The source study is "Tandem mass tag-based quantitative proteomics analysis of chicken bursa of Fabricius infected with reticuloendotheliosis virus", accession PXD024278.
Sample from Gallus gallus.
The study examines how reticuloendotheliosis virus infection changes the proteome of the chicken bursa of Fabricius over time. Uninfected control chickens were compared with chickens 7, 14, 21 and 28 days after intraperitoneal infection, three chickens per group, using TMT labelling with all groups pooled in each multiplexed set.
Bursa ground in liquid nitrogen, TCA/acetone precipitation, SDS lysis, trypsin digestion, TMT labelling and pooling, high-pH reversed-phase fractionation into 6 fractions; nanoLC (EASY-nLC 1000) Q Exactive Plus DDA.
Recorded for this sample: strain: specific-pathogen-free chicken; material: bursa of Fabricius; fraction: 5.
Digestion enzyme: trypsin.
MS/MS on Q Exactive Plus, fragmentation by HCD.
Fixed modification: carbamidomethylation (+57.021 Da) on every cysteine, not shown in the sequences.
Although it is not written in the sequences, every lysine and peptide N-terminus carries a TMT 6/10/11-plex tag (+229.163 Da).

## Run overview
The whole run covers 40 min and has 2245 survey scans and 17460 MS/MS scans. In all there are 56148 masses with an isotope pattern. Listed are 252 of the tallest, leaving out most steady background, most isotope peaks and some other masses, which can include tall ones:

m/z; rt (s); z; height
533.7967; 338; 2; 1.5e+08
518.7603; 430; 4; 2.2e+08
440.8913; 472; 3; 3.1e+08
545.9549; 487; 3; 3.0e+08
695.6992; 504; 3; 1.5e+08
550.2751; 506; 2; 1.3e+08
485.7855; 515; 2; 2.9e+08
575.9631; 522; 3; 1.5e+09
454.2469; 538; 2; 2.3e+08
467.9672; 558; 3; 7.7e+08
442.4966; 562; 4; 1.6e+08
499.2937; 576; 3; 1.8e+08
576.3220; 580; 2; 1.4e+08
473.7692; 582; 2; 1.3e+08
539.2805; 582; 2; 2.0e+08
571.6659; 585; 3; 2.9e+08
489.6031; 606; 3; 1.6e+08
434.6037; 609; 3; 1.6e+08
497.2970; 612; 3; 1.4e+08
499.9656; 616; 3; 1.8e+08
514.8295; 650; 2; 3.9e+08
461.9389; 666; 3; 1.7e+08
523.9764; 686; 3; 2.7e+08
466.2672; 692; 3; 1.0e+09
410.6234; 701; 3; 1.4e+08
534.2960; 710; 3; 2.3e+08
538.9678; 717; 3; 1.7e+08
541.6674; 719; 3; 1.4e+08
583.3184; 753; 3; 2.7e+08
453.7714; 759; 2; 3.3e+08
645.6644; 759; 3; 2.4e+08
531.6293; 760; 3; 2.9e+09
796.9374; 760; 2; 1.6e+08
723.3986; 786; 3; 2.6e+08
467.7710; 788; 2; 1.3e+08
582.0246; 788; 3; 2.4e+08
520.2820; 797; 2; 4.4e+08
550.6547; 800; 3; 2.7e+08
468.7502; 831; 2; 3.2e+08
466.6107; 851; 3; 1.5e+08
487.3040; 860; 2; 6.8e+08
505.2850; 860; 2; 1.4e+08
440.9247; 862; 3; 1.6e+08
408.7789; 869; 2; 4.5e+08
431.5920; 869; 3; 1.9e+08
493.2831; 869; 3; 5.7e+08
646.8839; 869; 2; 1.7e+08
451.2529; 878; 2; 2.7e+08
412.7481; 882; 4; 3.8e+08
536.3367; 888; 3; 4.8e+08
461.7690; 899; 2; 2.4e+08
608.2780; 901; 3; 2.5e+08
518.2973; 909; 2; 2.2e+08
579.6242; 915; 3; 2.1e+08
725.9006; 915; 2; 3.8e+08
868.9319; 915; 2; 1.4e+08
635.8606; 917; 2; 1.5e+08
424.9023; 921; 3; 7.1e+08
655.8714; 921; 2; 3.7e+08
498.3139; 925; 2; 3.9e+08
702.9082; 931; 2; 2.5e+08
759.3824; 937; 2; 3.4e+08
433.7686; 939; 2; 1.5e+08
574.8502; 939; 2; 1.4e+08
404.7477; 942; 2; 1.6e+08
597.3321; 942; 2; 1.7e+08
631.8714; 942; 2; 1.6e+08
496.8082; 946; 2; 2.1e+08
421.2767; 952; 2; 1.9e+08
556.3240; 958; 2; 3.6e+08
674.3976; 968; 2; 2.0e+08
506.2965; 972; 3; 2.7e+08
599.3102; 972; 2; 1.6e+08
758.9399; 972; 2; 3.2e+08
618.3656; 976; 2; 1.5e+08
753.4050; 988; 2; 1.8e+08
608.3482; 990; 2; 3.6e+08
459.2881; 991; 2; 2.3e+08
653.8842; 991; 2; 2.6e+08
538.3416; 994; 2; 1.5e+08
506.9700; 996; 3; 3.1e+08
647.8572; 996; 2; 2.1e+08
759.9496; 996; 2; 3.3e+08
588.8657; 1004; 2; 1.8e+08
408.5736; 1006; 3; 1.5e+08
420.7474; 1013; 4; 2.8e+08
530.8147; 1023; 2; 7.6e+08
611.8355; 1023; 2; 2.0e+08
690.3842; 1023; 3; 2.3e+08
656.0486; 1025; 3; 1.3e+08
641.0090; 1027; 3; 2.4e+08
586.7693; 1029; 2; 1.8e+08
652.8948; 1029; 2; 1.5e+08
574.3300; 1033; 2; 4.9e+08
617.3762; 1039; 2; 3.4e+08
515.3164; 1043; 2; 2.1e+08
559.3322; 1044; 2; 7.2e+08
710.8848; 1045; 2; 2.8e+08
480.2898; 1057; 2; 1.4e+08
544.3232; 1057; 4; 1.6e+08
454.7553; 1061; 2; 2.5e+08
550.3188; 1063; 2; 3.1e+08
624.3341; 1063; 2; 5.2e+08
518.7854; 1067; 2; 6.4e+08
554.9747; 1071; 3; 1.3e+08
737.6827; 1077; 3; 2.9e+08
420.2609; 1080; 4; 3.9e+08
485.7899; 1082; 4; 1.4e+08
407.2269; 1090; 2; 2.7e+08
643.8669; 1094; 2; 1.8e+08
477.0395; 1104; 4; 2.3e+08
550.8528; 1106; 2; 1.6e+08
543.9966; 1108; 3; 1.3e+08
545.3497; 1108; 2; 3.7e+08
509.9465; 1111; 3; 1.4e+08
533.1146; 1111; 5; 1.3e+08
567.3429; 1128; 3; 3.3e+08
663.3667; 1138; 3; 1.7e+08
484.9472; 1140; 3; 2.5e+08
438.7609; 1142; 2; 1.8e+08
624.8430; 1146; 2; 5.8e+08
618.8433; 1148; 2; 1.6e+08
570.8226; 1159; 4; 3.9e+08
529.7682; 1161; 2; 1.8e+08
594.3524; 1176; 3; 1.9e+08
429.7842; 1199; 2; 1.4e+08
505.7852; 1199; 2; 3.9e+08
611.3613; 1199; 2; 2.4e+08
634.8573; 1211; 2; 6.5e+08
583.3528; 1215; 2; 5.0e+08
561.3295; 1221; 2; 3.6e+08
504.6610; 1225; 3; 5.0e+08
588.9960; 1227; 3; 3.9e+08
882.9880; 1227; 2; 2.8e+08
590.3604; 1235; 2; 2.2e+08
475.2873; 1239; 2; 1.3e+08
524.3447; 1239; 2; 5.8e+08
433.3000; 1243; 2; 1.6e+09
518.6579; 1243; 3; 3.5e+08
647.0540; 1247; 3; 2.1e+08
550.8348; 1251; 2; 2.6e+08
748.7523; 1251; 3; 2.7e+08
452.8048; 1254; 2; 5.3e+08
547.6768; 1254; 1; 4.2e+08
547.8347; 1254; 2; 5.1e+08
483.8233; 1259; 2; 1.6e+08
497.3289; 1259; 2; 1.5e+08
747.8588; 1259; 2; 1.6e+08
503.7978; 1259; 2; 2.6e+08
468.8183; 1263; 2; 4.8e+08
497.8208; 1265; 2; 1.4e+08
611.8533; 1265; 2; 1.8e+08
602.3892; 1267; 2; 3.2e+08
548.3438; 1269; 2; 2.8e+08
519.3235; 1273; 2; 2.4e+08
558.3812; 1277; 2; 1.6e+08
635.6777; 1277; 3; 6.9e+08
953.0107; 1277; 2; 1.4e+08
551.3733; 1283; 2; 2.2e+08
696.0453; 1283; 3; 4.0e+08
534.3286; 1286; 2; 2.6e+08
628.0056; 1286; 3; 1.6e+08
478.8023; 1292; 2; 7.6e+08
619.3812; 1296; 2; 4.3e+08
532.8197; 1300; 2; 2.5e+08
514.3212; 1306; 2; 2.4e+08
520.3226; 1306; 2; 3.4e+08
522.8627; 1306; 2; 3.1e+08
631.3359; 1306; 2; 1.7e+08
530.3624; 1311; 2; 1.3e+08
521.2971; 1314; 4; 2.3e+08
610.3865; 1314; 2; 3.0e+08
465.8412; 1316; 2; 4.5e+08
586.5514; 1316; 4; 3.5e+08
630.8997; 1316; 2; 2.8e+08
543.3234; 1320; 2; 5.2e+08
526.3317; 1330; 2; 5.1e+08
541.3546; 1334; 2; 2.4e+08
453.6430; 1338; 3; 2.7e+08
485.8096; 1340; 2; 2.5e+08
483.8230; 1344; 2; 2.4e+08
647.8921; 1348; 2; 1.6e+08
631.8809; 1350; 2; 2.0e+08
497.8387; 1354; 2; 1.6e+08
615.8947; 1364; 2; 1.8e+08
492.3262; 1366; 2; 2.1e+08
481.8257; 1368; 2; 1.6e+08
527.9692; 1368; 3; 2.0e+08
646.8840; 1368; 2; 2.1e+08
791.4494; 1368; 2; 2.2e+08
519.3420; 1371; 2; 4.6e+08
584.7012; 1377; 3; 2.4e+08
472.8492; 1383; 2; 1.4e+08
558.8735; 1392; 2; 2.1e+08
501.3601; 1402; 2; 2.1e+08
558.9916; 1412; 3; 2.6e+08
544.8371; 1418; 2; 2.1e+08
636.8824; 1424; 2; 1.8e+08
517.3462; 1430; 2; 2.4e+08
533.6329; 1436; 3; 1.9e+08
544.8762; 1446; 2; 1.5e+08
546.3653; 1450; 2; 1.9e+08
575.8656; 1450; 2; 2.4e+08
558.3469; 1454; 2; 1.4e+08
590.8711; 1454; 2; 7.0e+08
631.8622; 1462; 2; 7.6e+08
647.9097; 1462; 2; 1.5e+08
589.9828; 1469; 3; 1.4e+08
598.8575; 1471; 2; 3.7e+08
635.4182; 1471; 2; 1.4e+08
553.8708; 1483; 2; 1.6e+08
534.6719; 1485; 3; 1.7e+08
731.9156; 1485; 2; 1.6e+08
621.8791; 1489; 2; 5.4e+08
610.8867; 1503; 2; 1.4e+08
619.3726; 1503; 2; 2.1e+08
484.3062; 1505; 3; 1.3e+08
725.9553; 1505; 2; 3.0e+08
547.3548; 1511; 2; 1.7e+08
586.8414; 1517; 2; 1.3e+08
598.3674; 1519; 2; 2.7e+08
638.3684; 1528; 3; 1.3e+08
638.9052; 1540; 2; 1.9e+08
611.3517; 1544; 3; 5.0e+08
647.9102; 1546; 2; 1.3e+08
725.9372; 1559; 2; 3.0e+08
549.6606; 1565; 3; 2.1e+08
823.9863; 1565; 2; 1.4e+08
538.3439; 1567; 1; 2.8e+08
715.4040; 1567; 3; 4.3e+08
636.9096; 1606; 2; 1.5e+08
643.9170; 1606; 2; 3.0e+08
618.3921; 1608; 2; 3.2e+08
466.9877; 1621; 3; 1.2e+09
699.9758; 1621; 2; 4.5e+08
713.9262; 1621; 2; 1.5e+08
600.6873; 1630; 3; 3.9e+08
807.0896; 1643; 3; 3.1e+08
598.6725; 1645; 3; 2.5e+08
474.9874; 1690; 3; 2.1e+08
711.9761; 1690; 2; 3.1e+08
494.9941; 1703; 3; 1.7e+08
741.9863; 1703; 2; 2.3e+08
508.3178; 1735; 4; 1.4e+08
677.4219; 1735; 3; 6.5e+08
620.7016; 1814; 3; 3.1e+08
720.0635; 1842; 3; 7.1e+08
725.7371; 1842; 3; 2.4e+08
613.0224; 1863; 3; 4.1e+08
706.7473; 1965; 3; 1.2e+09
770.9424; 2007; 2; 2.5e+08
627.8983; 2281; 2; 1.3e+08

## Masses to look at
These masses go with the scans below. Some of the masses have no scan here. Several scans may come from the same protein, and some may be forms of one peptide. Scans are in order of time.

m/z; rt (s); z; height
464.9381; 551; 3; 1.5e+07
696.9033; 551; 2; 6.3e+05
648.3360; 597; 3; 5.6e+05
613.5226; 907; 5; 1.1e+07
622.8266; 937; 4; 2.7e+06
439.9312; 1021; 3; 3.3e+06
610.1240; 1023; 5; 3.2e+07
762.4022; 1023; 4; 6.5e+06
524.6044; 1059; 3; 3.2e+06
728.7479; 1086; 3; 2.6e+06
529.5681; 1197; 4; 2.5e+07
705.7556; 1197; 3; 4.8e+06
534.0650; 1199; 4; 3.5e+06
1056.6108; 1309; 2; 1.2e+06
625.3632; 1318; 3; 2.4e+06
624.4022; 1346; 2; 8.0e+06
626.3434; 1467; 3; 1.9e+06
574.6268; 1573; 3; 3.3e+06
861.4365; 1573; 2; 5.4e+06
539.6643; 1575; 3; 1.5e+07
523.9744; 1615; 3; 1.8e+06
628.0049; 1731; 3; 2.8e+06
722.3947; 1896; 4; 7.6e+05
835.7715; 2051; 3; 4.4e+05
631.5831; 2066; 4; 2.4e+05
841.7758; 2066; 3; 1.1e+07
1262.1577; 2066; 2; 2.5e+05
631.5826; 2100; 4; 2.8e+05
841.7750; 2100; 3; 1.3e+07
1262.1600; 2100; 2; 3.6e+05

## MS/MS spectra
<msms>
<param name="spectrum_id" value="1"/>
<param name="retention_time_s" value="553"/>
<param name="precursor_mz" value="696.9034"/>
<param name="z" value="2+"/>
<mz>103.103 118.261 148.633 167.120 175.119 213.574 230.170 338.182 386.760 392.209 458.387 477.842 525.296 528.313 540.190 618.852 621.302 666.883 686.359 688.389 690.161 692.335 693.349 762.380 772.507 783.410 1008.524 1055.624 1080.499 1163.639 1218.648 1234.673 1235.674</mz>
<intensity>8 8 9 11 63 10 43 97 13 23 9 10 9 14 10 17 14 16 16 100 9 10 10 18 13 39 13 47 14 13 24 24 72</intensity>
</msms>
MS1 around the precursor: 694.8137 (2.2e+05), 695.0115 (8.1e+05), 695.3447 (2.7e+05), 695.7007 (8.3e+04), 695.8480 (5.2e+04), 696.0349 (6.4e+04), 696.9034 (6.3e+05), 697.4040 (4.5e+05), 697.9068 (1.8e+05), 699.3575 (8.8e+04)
Leading candidate: NKAPGEYR (98%)
Source protein: Syntaxin-binding protein 1 (STXBP1, Q6R748)
Assigned peaks: 175.119: y1, 338.182: y2, 621.302: y5, 692.335: y6, 525.296: y7^2, 772.507: b3, 1055.624: b6, 528.313: b6^2, 688.389: precursor-NH3^2, 230.170: intact tag

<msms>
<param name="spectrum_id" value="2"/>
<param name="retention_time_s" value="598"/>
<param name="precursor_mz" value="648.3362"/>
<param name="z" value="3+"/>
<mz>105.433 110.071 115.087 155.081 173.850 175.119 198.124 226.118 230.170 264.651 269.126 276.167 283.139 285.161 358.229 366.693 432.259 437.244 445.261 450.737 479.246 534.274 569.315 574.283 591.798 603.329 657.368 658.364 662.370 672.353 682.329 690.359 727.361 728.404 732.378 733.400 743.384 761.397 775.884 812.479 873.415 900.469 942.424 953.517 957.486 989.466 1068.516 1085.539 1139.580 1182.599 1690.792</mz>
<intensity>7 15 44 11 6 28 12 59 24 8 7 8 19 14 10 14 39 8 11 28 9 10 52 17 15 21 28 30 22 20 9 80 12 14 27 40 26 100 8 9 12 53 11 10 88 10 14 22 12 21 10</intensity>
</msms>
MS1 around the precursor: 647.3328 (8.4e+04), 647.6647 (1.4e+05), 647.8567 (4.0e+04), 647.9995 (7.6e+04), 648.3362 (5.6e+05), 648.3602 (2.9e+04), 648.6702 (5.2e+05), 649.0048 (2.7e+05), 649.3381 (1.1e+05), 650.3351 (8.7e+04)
Leading candidate: QSTGSAPQGPAYHGVTR (99%)
Source protein: AT-rich interaction domain 1A (ARID1A, A0A8V0YQD7)
Assigned peaks: 175.119: y1, 276.167: y2, 432.259: y4, 569.315: y5, 285.161: y5^2, 732.378: y6, 366.693: y6^2, 900.469: y8, 450.737: y8^2, 957.486: y9, 479.246: y9^2, 1085.539: y10, 1182.599: y11, 591.798: y11^2, 358.229: b1, 445.261: b2, 603.329: b4, 690.359: b5, 761.397: b6, 1068.516: y10-NH3, 534.274: y10-H2O^2, 672.353: b5-H2O, 743.384: b6-H2O, 775.884: b14-H2O^2, 662.370: a5, 733.400: a6, 155.081: int(GP), 198.124: int(PQ-CO), 226.118: int(PQ), 283.139: int(PQG), 110.071: imm(H), 230.170: intact tag

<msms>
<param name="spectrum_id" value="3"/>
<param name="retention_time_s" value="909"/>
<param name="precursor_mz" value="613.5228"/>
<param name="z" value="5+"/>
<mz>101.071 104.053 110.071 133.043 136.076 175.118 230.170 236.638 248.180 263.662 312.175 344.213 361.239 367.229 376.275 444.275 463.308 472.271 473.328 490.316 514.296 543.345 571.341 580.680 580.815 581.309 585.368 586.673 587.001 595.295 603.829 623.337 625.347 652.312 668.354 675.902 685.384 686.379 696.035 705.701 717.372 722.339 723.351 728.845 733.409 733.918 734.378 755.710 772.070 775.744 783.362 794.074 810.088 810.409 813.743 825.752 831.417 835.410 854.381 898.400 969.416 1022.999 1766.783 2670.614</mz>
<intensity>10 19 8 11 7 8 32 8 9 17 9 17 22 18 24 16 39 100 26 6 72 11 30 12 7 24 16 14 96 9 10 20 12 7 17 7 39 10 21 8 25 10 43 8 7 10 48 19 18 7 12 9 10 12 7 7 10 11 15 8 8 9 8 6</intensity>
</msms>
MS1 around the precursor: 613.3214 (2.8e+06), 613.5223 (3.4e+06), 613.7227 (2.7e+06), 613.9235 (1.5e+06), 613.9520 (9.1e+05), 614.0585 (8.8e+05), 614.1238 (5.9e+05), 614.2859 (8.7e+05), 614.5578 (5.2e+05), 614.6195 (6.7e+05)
Leading candidate: GGQVNLDM[Oxidation]EDHRDEEYVKPK with an M+1 precursor (98%)
Source protein: NSFL1 cofactor p47 (NSFL1C, Q5ZK10)
Assigned peaks: 376.275: y1, 473.328: y2, 675.902: y7^2, 733.409: y8^2, 587.001: y10^3, 625.347: y11^3, 668.354: y12^3, 717.372: y13^3, 755.710: y14^3, 831.417: y16^3, 344.213: b2, 472.271: b3, 571.341: b4, 685.384: b5, 444.275: a3, 543.345: a4, 101.071: imm(Q), 104.053: imm(M), 110.071: imm(H), 136.076: imm(Y), 230.170: intact tag

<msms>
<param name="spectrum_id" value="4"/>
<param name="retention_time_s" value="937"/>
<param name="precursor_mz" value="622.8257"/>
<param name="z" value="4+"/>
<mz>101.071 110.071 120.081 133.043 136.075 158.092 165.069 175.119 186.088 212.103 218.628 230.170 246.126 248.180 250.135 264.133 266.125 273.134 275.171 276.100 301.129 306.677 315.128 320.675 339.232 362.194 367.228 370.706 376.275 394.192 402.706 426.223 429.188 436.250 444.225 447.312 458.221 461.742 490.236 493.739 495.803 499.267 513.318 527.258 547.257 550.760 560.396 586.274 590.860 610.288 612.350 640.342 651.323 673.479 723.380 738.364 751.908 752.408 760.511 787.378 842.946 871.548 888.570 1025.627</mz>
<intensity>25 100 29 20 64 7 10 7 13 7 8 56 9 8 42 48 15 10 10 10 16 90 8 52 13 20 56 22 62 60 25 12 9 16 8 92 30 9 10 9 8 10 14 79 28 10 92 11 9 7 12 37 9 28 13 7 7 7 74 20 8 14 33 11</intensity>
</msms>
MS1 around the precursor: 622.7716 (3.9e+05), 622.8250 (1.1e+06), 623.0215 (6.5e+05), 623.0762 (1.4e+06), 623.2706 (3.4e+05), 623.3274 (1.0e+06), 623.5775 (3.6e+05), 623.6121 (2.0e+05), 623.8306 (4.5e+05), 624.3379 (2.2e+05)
Leading candidate: HCIM[Oxidation]QANAEYHQSILAK (99%)
Source protein: Programmed cell death 6-interacting protein (PDCD6IP, Q5ZJ70)
Assigned peaks: 376.275: y1, 447.312: y2, 560.396: y3, 673.479: y4, 760.511: y5, 888.570: y6, 1025.627: y7, 513.318: y7^2, 751.908: y11^2, 367.228: b1, 527.258: b2, 264.133: b2^2, 640.342: b3, 320.675: b3^2, 787.378: b4, 394.192: b4^2, 458.221: b5^2, 493.739: b6^2, 550.760: b7^2, 586.274: b8^2, 871.548: y6-NH3, 842.946: y13-NH3^2, 723.380: b4-CH4SO, 339.232: a1, 499.267: a2, 612.350: a3, 158.092: int(AN-CO), 186.088: int(AN), 266.125: int(HQ), 273.134: int(YH-CO), 276.100: int(M[Oxidation]Q), 301.129: int(YH), 315.128: int(NAE), 429.188: int(YHQ), 101.071: imm(Q), 110.071: imm(H), 133.043: imm(C(cam)), 136.075: imm(Y), 230.170: intact tag, 752.408: y11^2 M+1

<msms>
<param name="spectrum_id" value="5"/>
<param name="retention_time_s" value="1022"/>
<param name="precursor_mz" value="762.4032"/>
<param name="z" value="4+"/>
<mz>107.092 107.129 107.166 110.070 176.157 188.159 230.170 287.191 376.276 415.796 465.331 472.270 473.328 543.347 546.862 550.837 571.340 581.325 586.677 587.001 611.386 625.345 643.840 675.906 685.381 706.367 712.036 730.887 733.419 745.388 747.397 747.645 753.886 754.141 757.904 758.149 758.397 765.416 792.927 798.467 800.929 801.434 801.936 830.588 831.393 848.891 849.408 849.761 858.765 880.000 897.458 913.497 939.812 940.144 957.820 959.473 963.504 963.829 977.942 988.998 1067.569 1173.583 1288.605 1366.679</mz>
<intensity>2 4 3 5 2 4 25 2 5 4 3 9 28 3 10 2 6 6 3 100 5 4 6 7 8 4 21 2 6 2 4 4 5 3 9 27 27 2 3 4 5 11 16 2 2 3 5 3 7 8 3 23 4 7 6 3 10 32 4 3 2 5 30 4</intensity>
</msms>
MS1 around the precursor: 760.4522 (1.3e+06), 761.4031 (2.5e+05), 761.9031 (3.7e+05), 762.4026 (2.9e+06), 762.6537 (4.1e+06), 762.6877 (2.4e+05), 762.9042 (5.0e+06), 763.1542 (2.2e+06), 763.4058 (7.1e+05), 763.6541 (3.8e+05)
Leading candidate: GGQVNLDMEDHRDEEYVKPK (99%)
Source protein: NSFL1 cofactor p47 (NSFL1C, Q5ZK10)
Assigned peaks: 376.276: y1, 473.328: y2, 830.588: y3, 415.796: y3^2, 465.331: y4^2, 546.862: y5^2, 611.386: y6^2, 675.906: y7^2, 733.419: y8^2, 880.000: y10^2, 587.001: y10^3, 625.345: y11^3, 712.036: y13^3, 287.191: b1, 472.270: b3, 571.340: b4, 685.381: b5, 798.467: b6, 913.497: b7, 1173.583: b9, 1288.605: b10, 848.891: b13^2, 977.942: b15^2, 858.765: b18^3, 543.347: a4, 757.904: precursor-H2O^4, 758.149: precursor-NH3^4, 110.070: imm(H), 230.170: intact tag, 758.397: precursor-NH3^4 M+1

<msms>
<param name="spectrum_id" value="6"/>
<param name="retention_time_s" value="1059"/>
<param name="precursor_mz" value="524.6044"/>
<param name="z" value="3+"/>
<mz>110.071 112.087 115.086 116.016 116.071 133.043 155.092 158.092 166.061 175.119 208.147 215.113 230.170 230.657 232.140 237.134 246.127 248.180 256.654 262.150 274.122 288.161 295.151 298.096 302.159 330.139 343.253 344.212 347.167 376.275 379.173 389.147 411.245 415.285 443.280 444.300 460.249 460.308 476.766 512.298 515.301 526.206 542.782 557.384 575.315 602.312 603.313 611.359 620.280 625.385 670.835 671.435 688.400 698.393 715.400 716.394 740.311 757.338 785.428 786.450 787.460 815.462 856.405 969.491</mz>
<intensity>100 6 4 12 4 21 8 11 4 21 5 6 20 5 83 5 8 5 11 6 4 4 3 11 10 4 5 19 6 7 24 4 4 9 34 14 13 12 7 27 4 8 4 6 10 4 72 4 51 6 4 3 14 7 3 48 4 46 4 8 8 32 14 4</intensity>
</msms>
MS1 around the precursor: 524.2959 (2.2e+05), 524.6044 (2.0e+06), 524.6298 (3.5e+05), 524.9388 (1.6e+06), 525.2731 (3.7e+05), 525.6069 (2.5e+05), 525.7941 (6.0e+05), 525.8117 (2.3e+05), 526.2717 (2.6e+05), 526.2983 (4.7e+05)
Leading candidate: NVCIVHCLDGR (99%)
Source protein: Cyclin-G-associated kinase (GAK, A0A8V0YRN4)
Assigned peaks: 175.119: y1, 232.140: y2, 347.167: y3, 460.249: y4, 620.280: y5, 757.338: y6, 379.173: y6^2, 856.405: y7, 969.491: y8, 344.212: b1, 443.280: b2, 603.313: b3, 716.394: b4, 815.462: b5, 476.766: b6^2, 670.835: b9^2, 158.092: y1-NH3, 215.113: y2-NH3, 330.139: y3-NH3, 740.311: y6-NH3, 415.285: a2, 575.315: a3, 688.400: a4, 237.134: int(VH), 246.127: int(CI-CO), 274.122: int(CI), 298.096: int(HC), 389.147: int(CLD), 526.206: int(HCLD), 110.071: imm(H), 112.087: imm(R-NH3), 133.043: imm(C(cam)), 230.170: intact tag

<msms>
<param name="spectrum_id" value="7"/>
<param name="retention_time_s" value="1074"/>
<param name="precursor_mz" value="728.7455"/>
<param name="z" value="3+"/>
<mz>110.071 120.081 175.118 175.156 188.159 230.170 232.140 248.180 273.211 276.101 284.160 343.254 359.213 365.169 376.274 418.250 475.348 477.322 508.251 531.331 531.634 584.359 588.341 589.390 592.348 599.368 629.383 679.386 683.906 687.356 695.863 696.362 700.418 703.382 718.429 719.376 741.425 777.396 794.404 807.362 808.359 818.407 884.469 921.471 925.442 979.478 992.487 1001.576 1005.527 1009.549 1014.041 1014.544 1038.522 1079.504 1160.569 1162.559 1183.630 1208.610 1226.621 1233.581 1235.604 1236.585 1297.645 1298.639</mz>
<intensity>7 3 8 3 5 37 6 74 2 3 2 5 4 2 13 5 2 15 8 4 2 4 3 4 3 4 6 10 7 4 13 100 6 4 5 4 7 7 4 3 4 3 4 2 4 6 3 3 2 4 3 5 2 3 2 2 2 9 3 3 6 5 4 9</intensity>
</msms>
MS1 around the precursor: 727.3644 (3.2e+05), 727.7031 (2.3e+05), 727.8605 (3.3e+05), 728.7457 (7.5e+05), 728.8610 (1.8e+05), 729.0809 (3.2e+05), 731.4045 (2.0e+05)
Leading candidate: ISGTN[Deamidated]DKPGGPHYILR (40%)
Source protein: Multifunctional fusion protein (ALDH4A1, A0A1D5PXI1), if the peptide is right
Assigned peaks: 175.118: y1, 1009.549: y9, 683.906: y10^2, 741.425: y11^2, 921.471: y15^2, 343.254: b1, 703.382: b5, 818.407: b6, 588.341: b7^2, 110.071: imm(H), 230.170: intact tag

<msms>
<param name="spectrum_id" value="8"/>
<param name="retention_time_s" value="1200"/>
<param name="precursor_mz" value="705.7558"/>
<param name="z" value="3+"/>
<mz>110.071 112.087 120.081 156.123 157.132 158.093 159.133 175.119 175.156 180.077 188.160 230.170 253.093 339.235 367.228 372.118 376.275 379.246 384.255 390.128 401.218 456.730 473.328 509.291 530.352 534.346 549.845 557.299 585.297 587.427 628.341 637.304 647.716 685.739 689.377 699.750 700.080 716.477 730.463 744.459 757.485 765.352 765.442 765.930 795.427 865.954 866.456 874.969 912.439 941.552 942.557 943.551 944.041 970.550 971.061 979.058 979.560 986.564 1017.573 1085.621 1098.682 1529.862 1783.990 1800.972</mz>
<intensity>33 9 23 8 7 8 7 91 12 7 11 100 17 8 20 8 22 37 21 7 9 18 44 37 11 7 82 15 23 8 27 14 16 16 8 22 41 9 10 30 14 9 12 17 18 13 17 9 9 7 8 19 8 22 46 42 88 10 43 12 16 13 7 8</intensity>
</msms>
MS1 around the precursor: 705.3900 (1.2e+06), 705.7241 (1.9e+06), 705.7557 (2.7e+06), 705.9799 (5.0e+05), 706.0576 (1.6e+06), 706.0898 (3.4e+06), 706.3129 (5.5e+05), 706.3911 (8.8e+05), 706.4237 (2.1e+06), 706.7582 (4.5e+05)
Leading candidate: KEWDLKPIQDR (99%)
Source protein: Multifunctional fusion protein (ALDH4A1, A0A1D5PXI1)
Assigned peaks: 175.119: y1, 628.341: y5, 1098.682: y7, 549.845: y7^2, 587.427: b1, 716.477: b2, 1017.573: b4, 509.291: b4^2, 744.459: b6^2, 158.093: y1-NH3, 699.750: precursor-H2O^3, 700.080: precursor-NH3^3, 112.087: imm(R-NH3), 230.170: intact tag

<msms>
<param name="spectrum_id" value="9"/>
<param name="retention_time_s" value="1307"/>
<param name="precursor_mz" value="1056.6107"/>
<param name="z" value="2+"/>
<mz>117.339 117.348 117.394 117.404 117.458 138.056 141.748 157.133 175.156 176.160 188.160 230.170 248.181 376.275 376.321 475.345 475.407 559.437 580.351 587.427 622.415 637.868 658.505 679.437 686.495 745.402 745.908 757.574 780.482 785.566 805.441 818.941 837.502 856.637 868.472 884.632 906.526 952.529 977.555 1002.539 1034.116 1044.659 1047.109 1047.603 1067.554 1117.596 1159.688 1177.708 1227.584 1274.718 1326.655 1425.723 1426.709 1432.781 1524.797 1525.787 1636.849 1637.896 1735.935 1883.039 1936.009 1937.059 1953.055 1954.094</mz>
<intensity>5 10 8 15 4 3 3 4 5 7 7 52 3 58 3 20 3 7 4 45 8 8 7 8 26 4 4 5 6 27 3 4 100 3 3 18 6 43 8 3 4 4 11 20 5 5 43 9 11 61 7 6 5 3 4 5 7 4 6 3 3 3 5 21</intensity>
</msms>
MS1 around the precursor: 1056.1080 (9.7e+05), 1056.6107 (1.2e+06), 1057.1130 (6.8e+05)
Leading candidate: none found

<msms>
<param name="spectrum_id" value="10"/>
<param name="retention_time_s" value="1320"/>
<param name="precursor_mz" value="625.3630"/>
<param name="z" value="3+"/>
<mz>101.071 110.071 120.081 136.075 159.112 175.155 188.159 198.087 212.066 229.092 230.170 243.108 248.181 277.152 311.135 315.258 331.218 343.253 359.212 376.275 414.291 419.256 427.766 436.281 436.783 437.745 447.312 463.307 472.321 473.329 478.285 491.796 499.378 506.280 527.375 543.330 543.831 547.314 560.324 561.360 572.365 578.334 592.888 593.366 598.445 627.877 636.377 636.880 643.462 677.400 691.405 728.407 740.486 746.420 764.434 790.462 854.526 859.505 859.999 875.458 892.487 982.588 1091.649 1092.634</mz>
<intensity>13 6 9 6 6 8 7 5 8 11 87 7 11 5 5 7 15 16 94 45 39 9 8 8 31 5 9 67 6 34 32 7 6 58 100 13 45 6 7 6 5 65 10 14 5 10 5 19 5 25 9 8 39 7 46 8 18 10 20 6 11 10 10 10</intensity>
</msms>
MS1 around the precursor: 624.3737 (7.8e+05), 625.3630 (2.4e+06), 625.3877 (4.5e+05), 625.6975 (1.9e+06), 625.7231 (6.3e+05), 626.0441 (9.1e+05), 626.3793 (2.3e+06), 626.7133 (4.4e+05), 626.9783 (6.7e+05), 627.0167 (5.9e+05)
Leading candidate: LALVNNQQSVDSK (99%)
Source protein: LisH domain and HEAT repeat-containing protein KIAA1468 (KIAA1468, A0A8V0YC62)
Assigned peaks: 376.275: y1, 463.307: y2, 578.334: y3, 677.400: y4, 764.434: y5, 892.487: y6, 343.253: b1, 414.291: b2, 527.375: b3, 740.486: b5, 854.526: b6, 982.588: b7, 560.324: y3-H2O, 746.420: y5-H2O, 875.458: y6-NH3, 437.745: y6-H2O^2, 1092.634: b8-H2O, 315.258: a1, 499.378: a3, 229.092: int(NN), 243.108: int(NQ), 101.071: imm(Q), 230.170: intact tag

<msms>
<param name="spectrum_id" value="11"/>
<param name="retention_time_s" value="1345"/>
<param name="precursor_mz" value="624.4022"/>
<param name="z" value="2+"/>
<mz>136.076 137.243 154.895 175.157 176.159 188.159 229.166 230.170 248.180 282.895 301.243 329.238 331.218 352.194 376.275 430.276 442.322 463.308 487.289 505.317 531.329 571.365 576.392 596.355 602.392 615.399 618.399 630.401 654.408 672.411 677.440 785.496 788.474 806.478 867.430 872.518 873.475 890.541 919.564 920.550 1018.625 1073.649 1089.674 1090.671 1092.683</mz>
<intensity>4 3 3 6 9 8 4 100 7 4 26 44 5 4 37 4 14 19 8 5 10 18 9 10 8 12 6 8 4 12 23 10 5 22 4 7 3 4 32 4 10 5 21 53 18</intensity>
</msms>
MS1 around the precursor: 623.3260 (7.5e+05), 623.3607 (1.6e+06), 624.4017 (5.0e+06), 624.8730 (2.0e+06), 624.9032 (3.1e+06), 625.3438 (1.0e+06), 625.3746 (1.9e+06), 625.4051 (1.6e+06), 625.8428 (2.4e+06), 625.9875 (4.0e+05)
Leading candidate: VLETLSK (70%); or VIETLSK (30%)
Source protein: AT-rich interaction domain 1A (ARID1A, A0A8V0YQD7)
Assigned peaks under the best match: 376.275: y1, 463.308: y2, 576.392: y3, 677.440: y4, 806.478: y5, 919.564: y6, 329.238: b1, 442.322: b2, 571.365: b3, 672.411: b4, 785.496: b5, 788.474: y5-H2O, 654.408: b4-H2O, 301.243: a1, 615.399: precursor-H2O^2, 230.170: intact tag

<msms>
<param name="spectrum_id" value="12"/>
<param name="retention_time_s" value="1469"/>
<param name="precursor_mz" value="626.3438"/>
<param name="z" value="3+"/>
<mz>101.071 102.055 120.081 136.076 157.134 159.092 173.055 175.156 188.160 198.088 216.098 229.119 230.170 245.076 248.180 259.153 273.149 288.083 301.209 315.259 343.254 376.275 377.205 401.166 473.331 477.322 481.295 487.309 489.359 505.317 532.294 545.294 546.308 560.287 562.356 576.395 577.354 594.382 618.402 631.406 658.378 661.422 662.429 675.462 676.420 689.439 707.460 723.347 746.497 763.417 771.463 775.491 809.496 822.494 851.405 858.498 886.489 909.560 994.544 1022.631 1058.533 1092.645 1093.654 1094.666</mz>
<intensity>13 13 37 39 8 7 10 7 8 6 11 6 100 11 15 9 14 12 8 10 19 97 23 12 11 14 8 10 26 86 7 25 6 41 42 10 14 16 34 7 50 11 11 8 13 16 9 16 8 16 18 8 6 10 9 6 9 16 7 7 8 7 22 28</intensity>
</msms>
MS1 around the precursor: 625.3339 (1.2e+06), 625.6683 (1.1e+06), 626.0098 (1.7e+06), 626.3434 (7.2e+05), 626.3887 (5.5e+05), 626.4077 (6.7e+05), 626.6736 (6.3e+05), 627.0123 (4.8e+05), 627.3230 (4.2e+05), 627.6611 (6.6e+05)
Leading candidate: M[Oxidation]PAILDGDEAIEK with an M+1 precursor (99%)
Source protein: Abasic site processing protein HMCES (HMCES, Q5ZJT1)
Assigned peaks: 376.275: y1, 505.317: y2, 618.402: y3, 689.439: y4, 377.205: b1, 545.294: b3, 658.378: b4, 771.463: b5, 886.489: b6, 1058.533: b8, 487.309: y2-H2O, 481.295: b3-CH4SO, 594.382: b4-CH4SO, 707.460: b5-CH4SO, 822.494: b6-CH4SO, 994.544: b8-CH4SO, 858.498: a6, 288.083: int(DGD), 401.166: int(LDGD), 102.055: imm(E), 230.170: intact tag

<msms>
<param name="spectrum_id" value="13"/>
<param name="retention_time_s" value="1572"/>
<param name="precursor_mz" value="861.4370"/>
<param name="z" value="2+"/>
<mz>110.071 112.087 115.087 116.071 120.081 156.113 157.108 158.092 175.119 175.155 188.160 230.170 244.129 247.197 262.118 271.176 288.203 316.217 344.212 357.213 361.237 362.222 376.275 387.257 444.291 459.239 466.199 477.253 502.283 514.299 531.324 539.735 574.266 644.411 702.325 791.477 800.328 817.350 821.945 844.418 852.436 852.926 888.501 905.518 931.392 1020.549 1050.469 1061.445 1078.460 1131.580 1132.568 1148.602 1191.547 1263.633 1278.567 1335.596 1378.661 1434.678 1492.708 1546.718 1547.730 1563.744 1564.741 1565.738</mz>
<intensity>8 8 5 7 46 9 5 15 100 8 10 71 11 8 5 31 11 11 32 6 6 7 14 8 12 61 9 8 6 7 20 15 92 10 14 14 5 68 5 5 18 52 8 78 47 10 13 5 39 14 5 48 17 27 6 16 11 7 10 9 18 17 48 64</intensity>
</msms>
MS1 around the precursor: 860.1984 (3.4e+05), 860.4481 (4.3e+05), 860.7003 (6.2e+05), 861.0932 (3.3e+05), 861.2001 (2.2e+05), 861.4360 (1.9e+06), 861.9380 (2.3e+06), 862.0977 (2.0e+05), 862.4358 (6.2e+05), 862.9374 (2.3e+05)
Leading candidate: NDDQDNFISGVLR (99%)
Source protein: TBC1 domain family member 15 (TBC1D15, A0A8V0YAM9)
Assigned peaks: 175.119: y1, 288.203: y2, 444.291: y4, 531.324: y5, 644.411: y6, 791.477: y7, 905.518: y8, 1020.549: y9, 1148.602: y10, 1263.633: y11, 1378.661: y12, 344.212: b1, 459.239: b2, 574.266: b3, 702.325: b4, 817.350: b5, 931.392: b6, 1078.460: b7, 1191.547: b8, 1278.567: b9, 1335.596: b10, 1434.678: b11, 157.108: y1-H2O, 158.092: y1-NH3, 271.176: y2-NH3, 514.299: y5-NH3, 888.501: y8-NH3, 1131.580: y10-NH3, 800.328: b5-NH3, 1061.445: b7-NH3, 316.217: a1, 1050.469: a7, 852.436: precursor-H2O^2, 852.926: precursor-NH3^2, 244.129: int(SGV), 262.118: int(NF), 357.213: int(ISGV), 112.087: imm(R-NH3), 120.081: imm(F), 230.170: intact tag

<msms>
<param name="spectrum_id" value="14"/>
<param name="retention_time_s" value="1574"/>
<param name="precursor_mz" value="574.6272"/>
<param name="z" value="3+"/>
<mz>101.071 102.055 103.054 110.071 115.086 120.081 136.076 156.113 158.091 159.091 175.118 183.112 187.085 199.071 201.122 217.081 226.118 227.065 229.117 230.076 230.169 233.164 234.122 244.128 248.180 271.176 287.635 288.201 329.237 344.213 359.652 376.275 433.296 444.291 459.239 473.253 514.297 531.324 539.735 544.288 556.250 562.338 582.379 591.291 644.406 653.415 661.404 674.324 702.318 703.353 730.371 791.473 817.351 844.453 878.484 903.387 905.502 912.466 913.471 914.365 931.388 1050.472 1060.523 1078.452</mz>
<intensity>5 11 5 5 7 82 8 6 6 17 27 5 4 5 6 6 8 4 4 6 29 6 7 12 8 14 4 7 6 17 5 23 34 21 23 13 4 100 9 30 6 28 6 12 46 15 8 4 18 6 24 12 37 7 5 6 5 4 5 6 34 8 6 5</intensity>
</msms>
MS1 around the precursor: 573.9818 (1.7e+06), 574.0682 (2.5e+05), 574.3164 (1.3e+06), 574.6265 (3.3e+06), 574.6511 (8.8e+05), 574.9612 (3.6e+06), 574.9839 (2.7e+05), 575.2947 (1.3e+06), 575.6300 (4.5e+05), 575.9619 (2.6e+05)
Same neutral mass as scan 13, in a different charge state and at about the same time. The peaks in common include that scan's b6, b7, y1, y2, y4, y5, y6 and y7.
Leading candidate: NDDQDNFISGVLR (99%)
Source protein: TBC1 domain family member 15 (TBC1D15, A0A8V0YAM9)
Assigned peaks: 175.118: y1, 288.201: y2, 444.291: y4, 531.324: y5, 644.406: y6, 791.473: y7, 344.213: b1, 459.239: b2, 702.318: b4, 817.351: b5, 931.388: b6, 1078.452: b7, 158.091: y1-NH3, 271.176: y2-NH3, 514.297: y5-NH3, 556.250: b3-H2O, 914.365: b6-NH3, 674.324: a4, 183.112: int(IS-H2O), 201.122: int(IS), 226.118: int(SGV-H2O), 230.076: int(DN), 244.128: int(SGV), 101.071: imm(Q), 120.081: imm(F), 230.169: intact tag
Likely also present: NEAWLSEVEGK, 3+, precursor 573.98. Ions: 376.275: y1, 433.296: y2, 473.253: b2, 544.288: b3, 562.338: y3, 661.404: y4, 730.371: b4

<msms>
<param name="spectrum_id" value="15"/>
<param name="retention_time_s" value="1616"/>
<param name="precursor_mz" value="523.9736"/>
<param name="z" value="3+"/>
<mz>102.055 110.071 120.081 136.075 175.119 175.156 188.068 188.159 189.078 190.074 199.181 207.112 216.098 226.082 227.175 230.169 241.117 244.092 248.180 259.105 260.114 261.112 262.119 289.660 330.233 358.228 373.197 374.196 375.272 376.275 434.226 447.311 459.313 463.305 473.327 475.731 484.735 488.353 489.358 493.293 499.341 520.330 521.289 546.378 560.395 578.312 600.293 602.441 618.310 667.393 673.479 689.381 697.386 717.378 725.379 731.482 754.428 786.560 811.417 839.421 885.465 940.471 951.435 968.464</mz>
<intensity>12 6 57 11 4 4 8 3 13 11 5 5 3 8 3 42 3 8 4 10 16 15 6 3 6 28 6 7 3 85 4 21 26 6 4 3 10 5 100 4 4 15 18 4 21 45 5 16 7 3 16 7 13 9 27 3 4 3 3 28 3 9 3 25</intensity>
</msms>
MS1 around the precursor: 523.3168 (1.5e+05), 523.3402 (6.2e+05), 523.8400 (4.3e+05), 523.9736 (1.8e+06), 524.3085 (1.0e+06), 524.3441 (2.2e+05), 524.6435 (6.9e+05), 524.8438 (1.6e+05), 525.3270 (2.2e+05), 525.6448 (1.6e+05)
Leading candidate: QYGFNEILK (99%)
Source protein: TBC1 domain family member 15 (TBC1D15, A0A8V0YAM9)
Assigned peaks: 376.275: y1, 489.358: y2, 602.441: y3, 731.482: y4, 358.228: b1, 521.289: b2, 578.312: b3, 725.379: b4, 839.421: b5, 968.464: b6, 951.435: b6-NH3, 330.233: a1, 493.293: a2, 697.386: a4, 940.471: a6, 199.181: int(IL-CO), 216.098: int(NE-CO), 226.082: int(NE-H2O), 227.175: int(IL), 244.092: int(NE), 262.119: int(FN), 102.055: imm(E), 120.081: imm(F), 136.075: imm(Y), 230.169: intact tag

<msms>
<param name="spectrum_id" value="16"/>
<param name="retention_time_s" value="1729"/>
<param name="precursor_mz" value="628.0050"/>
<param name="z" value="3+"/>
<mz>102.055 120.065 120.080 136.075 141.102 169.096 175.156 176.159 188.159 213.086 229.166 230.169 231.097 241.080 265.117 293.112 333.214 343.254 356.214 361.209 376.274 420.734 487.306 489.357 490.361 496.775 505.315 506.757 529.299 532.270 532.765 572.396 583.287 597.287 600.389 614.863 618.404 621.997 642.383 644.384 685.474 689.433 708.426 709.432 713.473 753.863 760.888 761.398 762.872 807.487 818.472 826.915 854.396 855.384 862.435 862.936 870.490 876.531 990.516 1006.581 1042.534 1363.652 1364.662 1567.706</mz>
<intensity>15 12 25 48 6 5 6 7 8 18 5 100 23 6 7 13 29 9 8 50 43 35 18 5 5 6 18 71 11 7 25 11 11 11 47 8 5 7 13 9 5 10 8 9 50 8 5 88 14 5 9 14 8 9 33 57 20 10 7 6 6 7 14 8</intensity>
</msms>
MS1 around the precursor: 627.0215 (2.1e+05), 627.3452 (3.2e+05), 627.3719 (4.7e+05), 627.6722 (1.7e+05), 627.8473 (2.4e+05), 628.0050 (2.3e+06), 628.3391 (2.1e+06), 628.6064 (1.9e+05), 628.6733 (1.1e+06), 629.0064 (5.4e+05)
Leading candidate: MPAILDGDEAIEK plus a sodium ion in place of a proton (+21.982 Da), site not determined (90%)
Source protein: Abasic site processing protein HMCES (HMCES, Q5ZJT1)
Assigned peaks: 376.274: y1, 505.315: y2, 618.404: y3, 689.433: y4, 818.472: y5, 506.757: y7^2, 761.398: y12^2, 361.209: b1, 529.299: b3, 642.383: b4, 870.490: b6, 487.306: y2-H2O, 600.389: y3-H2O, 333.214: a1, 621.997: precursor-H2O^3, 102.055: imm(E), 230.169: intact tag

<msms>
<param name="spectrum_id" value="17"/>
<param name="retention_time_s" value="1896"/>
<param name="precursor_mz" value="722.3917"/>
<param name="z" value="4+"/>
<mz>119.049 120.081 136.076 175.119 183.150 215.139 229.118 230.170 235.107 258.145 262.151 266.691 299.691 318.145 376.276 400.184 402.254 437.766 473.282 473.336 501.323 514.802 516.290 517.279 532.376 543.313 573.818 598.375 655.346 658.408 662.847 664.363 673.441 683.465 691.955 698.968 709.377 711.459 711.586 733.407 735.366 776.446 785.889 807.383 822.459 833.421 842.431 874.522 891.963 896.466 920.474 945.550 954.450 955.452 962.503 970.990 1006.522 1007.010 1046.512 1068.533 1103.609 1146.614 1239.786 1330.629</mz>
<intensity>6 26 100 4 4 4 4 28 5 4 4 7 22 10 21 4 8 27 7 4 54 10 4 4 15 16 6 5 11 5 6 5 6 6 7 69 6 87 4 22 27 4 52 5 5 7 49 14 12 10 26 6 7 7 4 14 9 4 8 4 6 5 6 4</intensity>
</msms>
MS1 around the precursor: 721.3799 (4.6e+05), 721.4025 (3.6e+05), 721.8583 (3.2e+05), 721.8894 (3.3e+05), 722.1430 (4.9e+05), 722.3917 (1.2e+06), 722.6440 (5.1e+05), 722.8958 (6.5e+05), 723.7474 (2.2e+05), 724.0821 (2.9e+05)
Leading candidate: ATVPIYATGVLTCYIQEEDRK with an M+1 precursor (99%)
Source protein: LisH domain and HEAT repeat-containing protein KIAA1468 (KIAA1468, A0A8V0YC62)
Assigned peaks: 376.276: y1, 532.376: y2, 266.691: y2^2, 776.446: y4, 517.279: y6^2, 573.818: y7^2, 655.346: y8^2, 735.366: y9^2, 785.889: y10^2, 842.431: y11^2, 891.963: y12^2, 920.474: y13^2, 970.990: y14^2, 1006.522: y15^2, 402.254: b2, 501.323: b3, 598.375: b4, 711.459: b5, 874.522: b6, 945.550: b7, 833.421: y11-H2O^2, 683.465: a5, 215.139: int(LT), 235.107: int(YA), 258.145: int(TGV), 136.076: imm(Y), 230.170: intact tag

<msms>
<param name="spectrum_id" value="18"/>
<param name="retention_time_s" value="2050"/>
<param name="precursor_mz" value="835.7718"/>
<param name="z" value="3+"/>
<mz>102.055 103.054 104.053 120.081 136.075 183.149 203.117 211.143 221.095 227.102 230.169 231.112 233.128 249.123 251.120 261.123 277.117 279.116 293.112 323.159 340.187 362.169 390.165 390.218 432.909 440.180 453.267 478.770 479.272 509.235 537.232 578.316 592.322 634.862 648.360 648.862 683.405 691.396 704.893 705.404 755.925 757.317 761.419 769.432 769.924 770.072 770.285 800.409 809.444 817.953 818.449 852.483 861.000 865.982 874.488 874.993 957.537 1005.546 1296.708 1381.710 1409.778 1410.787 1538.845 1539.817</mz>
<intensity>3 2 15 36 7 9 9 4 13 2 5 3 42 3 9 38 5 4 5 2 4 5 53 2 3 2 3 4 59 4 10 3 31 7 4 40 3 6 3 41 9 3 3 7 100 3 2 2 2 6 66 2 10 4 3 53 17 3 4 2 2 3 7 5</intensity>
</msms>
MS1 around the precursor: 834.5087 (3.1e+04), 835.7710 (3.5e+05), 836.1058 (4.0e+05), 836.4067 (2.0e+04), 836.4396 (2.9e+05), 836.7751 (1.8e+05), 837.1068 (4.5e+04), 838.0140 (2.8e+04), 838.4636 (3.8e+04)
Leading candidate: TN[Ammonia-loss]GKDPELLEPIPYEFMA (35%)
Source protein: Large ribosomal subunit protein eL21 (RPL21, R4GIQ2), if the peptide is right
Assigned peaks: 221.095: y2, 757.317: y6, 957.537: b5, 479.272: b5^2, 592.322: b7^2, 1296.708: b8, 648.862: b8^2, 705.404: b9^2, 1538.845: b10, 769.924: b10^2, 818.449: b11^2, 874.993: b12^2, 761.419: b10-NH3^2, 809.444: b11-H2O^2, 865.982: b12-H2O^2, 183.149: int(PI-CO), 211.143: int(PI), 227.102: int(PE), 233.128: int(PY-CO), 249.123: int(EF-CO), 251.120: int(FM-CO), 261.123: int(PY), 277.117: int(EF), 279.116: int(FM), 293.112: int(YE), 340.187: int(PEL), 390.165: int(PYE), 440.180: int(YEF), 453.267: int(PELL), 537.232: int(PYEF), 102.055: imm(E), 104.053: imm(M), 120.081: imm(F), 136.075: imm(Y), 230.169: intact tag

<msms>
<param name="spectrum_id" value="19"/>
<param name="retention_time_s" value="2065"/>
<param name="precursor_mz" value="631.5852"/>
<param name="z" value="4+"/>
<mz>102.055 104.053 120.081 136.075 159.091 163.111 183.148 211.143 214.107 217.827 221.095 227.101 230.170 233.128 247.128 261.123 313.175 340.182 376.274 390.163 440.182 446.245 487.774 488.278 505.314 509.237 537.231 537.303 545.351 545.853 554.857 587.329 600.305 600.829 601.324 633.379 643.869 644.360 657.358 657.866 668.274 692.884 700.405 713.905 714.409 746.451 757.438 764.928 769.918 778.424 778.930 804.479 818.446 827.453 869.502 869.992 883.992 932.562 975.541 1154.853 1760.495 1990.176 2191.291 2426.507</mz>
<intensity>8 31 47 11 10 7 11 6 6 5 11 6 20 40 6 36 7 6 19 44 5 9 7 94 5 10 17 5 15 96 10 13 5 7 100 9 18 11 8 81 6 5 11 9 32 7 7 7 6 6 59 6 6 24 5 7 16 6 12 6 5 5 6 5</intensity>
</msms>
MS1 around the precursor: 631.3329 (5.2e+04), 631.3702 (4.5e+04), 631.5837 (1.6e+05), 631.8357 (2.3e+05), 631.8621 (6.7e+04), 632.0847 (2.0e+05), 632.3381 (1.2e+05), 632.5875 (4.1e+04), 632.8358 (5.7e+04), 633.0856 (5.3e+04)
Leading candidate: TN[Deamidated]GKDPELLEPIPYEFMA (95%)
Source protein: Large ribosomal subunit protein eL21 (RPL21, R4GIQ2)
Assigned peaks: 221.095: y2, 446.245: b2, 975.541: b5, 488.278: b5^2, 601.324: b7^2, 657.866: b8^2, 714.409: b9^2, 778.930: b10^2, 827.453: b11^2, 883.992: b12^2, 769.918: b10-H2O^2, 818.446: b11-H2O^2, 183.148: int(PI-CO), 211.143: int(PI), 227.101: int(PE), 233.128: int(PY-CO), 261.123: int(PY), 390.163: int(PYE), 440.182: int(YEF), 537.231: int(PYEF), 668.274: int(PYEFM), 102.055: imm(E), 104.053: imm(M), 120.081: imm(F), 136.075: imm(Y), 230.170: intact tag

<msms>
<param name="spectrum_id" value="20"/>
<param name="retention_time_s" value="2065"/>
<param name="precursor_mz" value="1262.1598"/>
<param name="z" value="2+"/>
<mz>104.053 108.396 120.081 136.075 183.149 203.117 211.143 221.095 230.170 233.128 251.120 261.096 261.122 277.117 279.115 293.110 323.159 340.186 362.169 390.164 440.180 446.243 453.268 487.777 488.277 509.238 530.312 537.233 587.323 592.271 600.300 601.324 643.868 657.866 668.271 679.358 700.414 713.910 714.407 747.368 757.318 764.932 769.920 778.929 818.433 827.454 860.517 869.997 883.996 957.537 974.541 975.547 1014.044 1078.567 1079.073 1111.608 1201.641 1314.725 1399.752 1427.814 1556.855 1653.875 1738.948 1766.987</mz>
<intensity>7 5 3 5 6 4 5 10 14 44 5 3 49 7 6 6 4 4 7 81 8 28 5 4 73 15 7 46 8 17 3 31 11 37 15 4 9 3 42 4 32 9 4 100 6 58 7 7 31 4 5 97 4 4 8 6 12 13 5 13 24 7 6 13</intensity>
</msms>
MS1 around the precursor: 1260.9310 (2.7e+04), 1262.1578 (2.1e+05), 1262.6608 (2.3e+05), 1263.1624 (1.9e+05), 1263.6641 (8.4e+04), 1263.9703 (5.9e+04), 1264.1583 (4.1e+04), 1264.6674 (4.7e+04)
Same neutral mass as scan 19, in a different charge state and at about the same time. Shared peaks include scan 19's b2, b5, b9^2, b10^2, b11^2, b12^2 and y2.
Leading candidate: TN[Deamidated]GKDPELLEPIPYEFMA (98%)
Source protein: Large ribosomal subunit protein eL21 (RPL21, R4GIQ2)
Assigned peaks: 221.095: y2, 757.318: y6, 446.243: b2, 860.517: b4, 975.547: b5, 1201.641: b7, 1314.725: b8, 1427.814: b9, 714.407: b9^2, 1556.855: b10, 778.929: b10^2, 827.454: b11^2, 1766.987: b12, 883.996: b12^2, 1078.567: b15^2, 957.537: b5-H2O, 769.920: b10-H2O^2, 183.149: int(PI-CO), 211.143: int(PI), 233.128: int(PY-CO), 251.120: int(FM-CO), 261.122: int(PY), 277.117: int(EF), 279.115: int(FM), 293.110: int(YE), 340.186: int(PEL), 390.164: int(PYE), 440.180: int(YEF), 453.268: int(PELL), 530.312: int(N[Deamidated]GK), 537.233: int(PYEF), 600.300: int(PIPYE), 668.271: int(PYEFM), 679.358: int(PELLEP), 747.368: int(PIPYEF), 104.053: imm(M), 120.081: imm(F), 136.075: imm(Y), 230.170: intact tag, 1079.073: b15^2 M+1

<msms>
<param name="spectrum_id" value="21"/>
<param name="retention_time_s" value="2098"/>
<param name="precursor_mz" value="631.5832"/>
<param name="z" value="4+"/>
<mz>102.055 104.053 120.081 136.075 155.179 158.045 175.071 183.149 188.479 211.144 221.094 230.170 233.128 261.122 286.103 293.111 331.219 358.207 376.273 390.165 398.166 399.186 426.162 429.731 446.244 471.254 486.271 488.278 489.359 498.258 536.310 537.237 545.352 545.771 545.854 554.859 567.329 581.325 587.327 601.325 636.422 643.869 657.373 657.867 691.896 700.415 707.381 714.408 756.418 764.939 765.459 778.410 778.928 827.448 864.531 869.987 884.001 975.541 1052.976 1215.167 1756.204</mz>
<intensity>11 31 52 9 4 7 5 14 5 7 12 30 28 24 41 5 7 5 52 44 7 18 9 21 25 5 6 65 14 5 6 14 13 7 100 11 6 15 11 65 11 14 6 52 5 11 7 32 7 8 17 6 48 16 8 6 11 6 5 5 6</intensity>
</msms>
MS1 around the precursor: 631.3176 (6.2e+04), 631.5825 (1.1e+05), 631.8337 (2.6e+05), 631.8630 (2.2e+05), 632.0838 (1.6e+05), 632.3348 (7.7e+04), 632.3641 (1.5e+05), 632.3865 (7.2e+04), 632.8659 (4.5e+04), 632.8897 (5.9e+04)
The same neutral mass as scan 20, at another charge. Shared peaks include that scan's b2, b5, b9^2, b10^2, b11^2, b12^2 and y2.
Leading candidate: TN[Deamidated]GKDPELLEPIPYEFMA (98%)
Source protein: Large ribosomal subunit protein eL21 (RPL21, R4GIQ2)
Assigned peaks: 221.094: y2, 331.219: b1, 446.244: b2, 975.541: b5, 488.278: b5^2, 601.325: b7^2, 657.867: b8^2, 714.408: b9^2, 778.928: b10^2, 827.448: b11^2, 884.001: b12^2, 390.165: int(PYE), 102.055: imm(E), 104.053: imm(M), 120.081: imm(F), 136.075: imm(Y), 230.170: intact tag

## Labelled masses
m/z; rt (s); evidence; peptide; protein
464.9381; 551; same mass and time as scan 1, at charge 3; NKAPGEYR; STXBP1
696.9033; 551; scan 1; NKAPGEYR; STXBP1
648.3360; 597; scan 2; QSTGSAPQGPAYHGVTR; ARID1A
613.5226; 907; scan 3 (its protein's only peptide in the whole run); GGQVNLDM[Oxidation]EDHRDEEYVKPK with an M+1 precursor; NSFL1C (rests on one peptide)
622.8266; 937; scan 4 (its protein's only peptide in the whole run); HCIM[Oxidation]QANAEYHQSILAK; PDCD6IP (rests on one peptide)
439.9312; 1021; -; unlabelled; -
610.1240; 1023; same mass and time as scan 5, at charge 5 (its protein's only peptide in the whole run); GGQVNLDMEDHRDEEYVKPK; NSFL1C (rests on one peptide)
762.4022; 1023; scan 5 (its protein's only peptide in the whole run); GGQVNLDMEDHRDEEYVKPK; NSFL1C (rests on one peptide)
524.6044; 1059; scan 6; NVCIVHCLDGR; GAK
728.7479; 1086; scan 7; ISGTN[Deamidated]DKPGGPHYILR (only a guess); ALDH4A1, if the peptide is right
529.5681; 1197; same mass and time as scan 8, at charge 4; KEWDLKPIQDR; ALDH4A1
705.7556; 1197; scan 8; KEWDLKPIQDR; ALDH4A1
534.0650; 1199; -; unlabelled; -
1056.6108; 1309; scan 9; unlabelled; -
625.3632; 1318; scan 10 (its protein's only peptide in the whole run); LALVNNQQSVDSK; LisH domain and HEAT repeat-containing protein KIAA1468 (A0A8V0YC62) (rests on one peptide)
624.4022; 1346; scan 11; VLETLSK (I or L uncertain); ARID1A
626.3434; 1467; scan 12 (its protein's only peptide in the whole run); M[Oxidation]PAILDGDEAIEK with an M+1 precursor; HMCES (rests on one peptide)
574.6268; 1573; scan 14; NDDQDNFISGVLR; TBC1D15
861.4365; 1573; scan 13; NDDQDNFISGVLR; TBC1D15
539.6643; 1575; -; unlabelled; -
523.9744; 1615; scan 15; QYGFNEILK; TBC1D15
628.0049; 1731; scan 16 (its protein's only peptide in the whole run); MPAILDGDEAIEK with a sodium ion in place of a proton (+21.982 Da); the site is not settled; HMCES (rests on one peptide)
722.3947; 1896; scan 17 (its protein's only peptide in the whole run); ATVPIYATGVLTCYIQEEDRK with an M+1 precursor; LisH domain and HEAT repeat-containing protein KIAA1468 (A0A8V0YC62) (rests on one peptide)
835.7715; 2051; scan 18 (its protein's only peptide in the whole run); TN[Ammonia-loss]GKDPELLEPIPYEFMA (only a guess); RPL21, if the peptide is right (rests on one peptide)
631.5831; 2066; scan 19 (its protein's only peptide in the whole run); TN[Deamidated]GKDPELLEPIPYEFMA; RPL21 (rests on one peptide)
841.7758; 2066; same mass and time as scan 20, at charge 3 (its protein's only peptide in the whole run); TN[Deamidated]GKDPELLEPIPYEFMA; RPL21 (rests on one peptide)
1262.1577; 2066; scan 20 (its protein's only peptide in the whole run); TN[Deamidated]GKDPELLEPIPYEFMA; RPL21 (rests on one peptide)
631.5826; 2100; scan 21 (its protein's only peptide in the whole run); TN[Deamidated]GKDPELLEPIPYEFMA; RPL21 (rests on one peptide)
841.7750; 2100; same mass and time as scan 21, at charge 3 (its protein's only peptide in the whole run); TN[Deamidated]GKDPELLEPIPYEFMA; RPL21 (rests on one peptide)
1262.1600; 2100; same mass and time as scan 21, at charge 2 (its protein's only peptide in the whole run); TN[Deamidated]GKDPELLEPIPYEFMA; RPL21 (rests on one peptide)

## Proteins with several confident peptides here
- Scans 2 and 11: 2 peptides of AT-rich interaction domain 1A (ARID1A, A0A8V0YQD7). These scans cover residues 1508-1524 and 2110-2116 of its 2277 residues.
- Scans 10 and 17: 2 peptides of LisH domain and HEAT repeat-containing protein KIAA1468 (KIAA1468, A0A8V0YC62). These scans cover residues 897-917 and 1085-1097 of its 1208 residues.
- Scans 13, 14 and 15: 2 peptides of TBC1 domain family member 15 (TBC1D15, A0A8V0YAM9). These scans cover residues 63-75 and 600-608 of its 705 residues.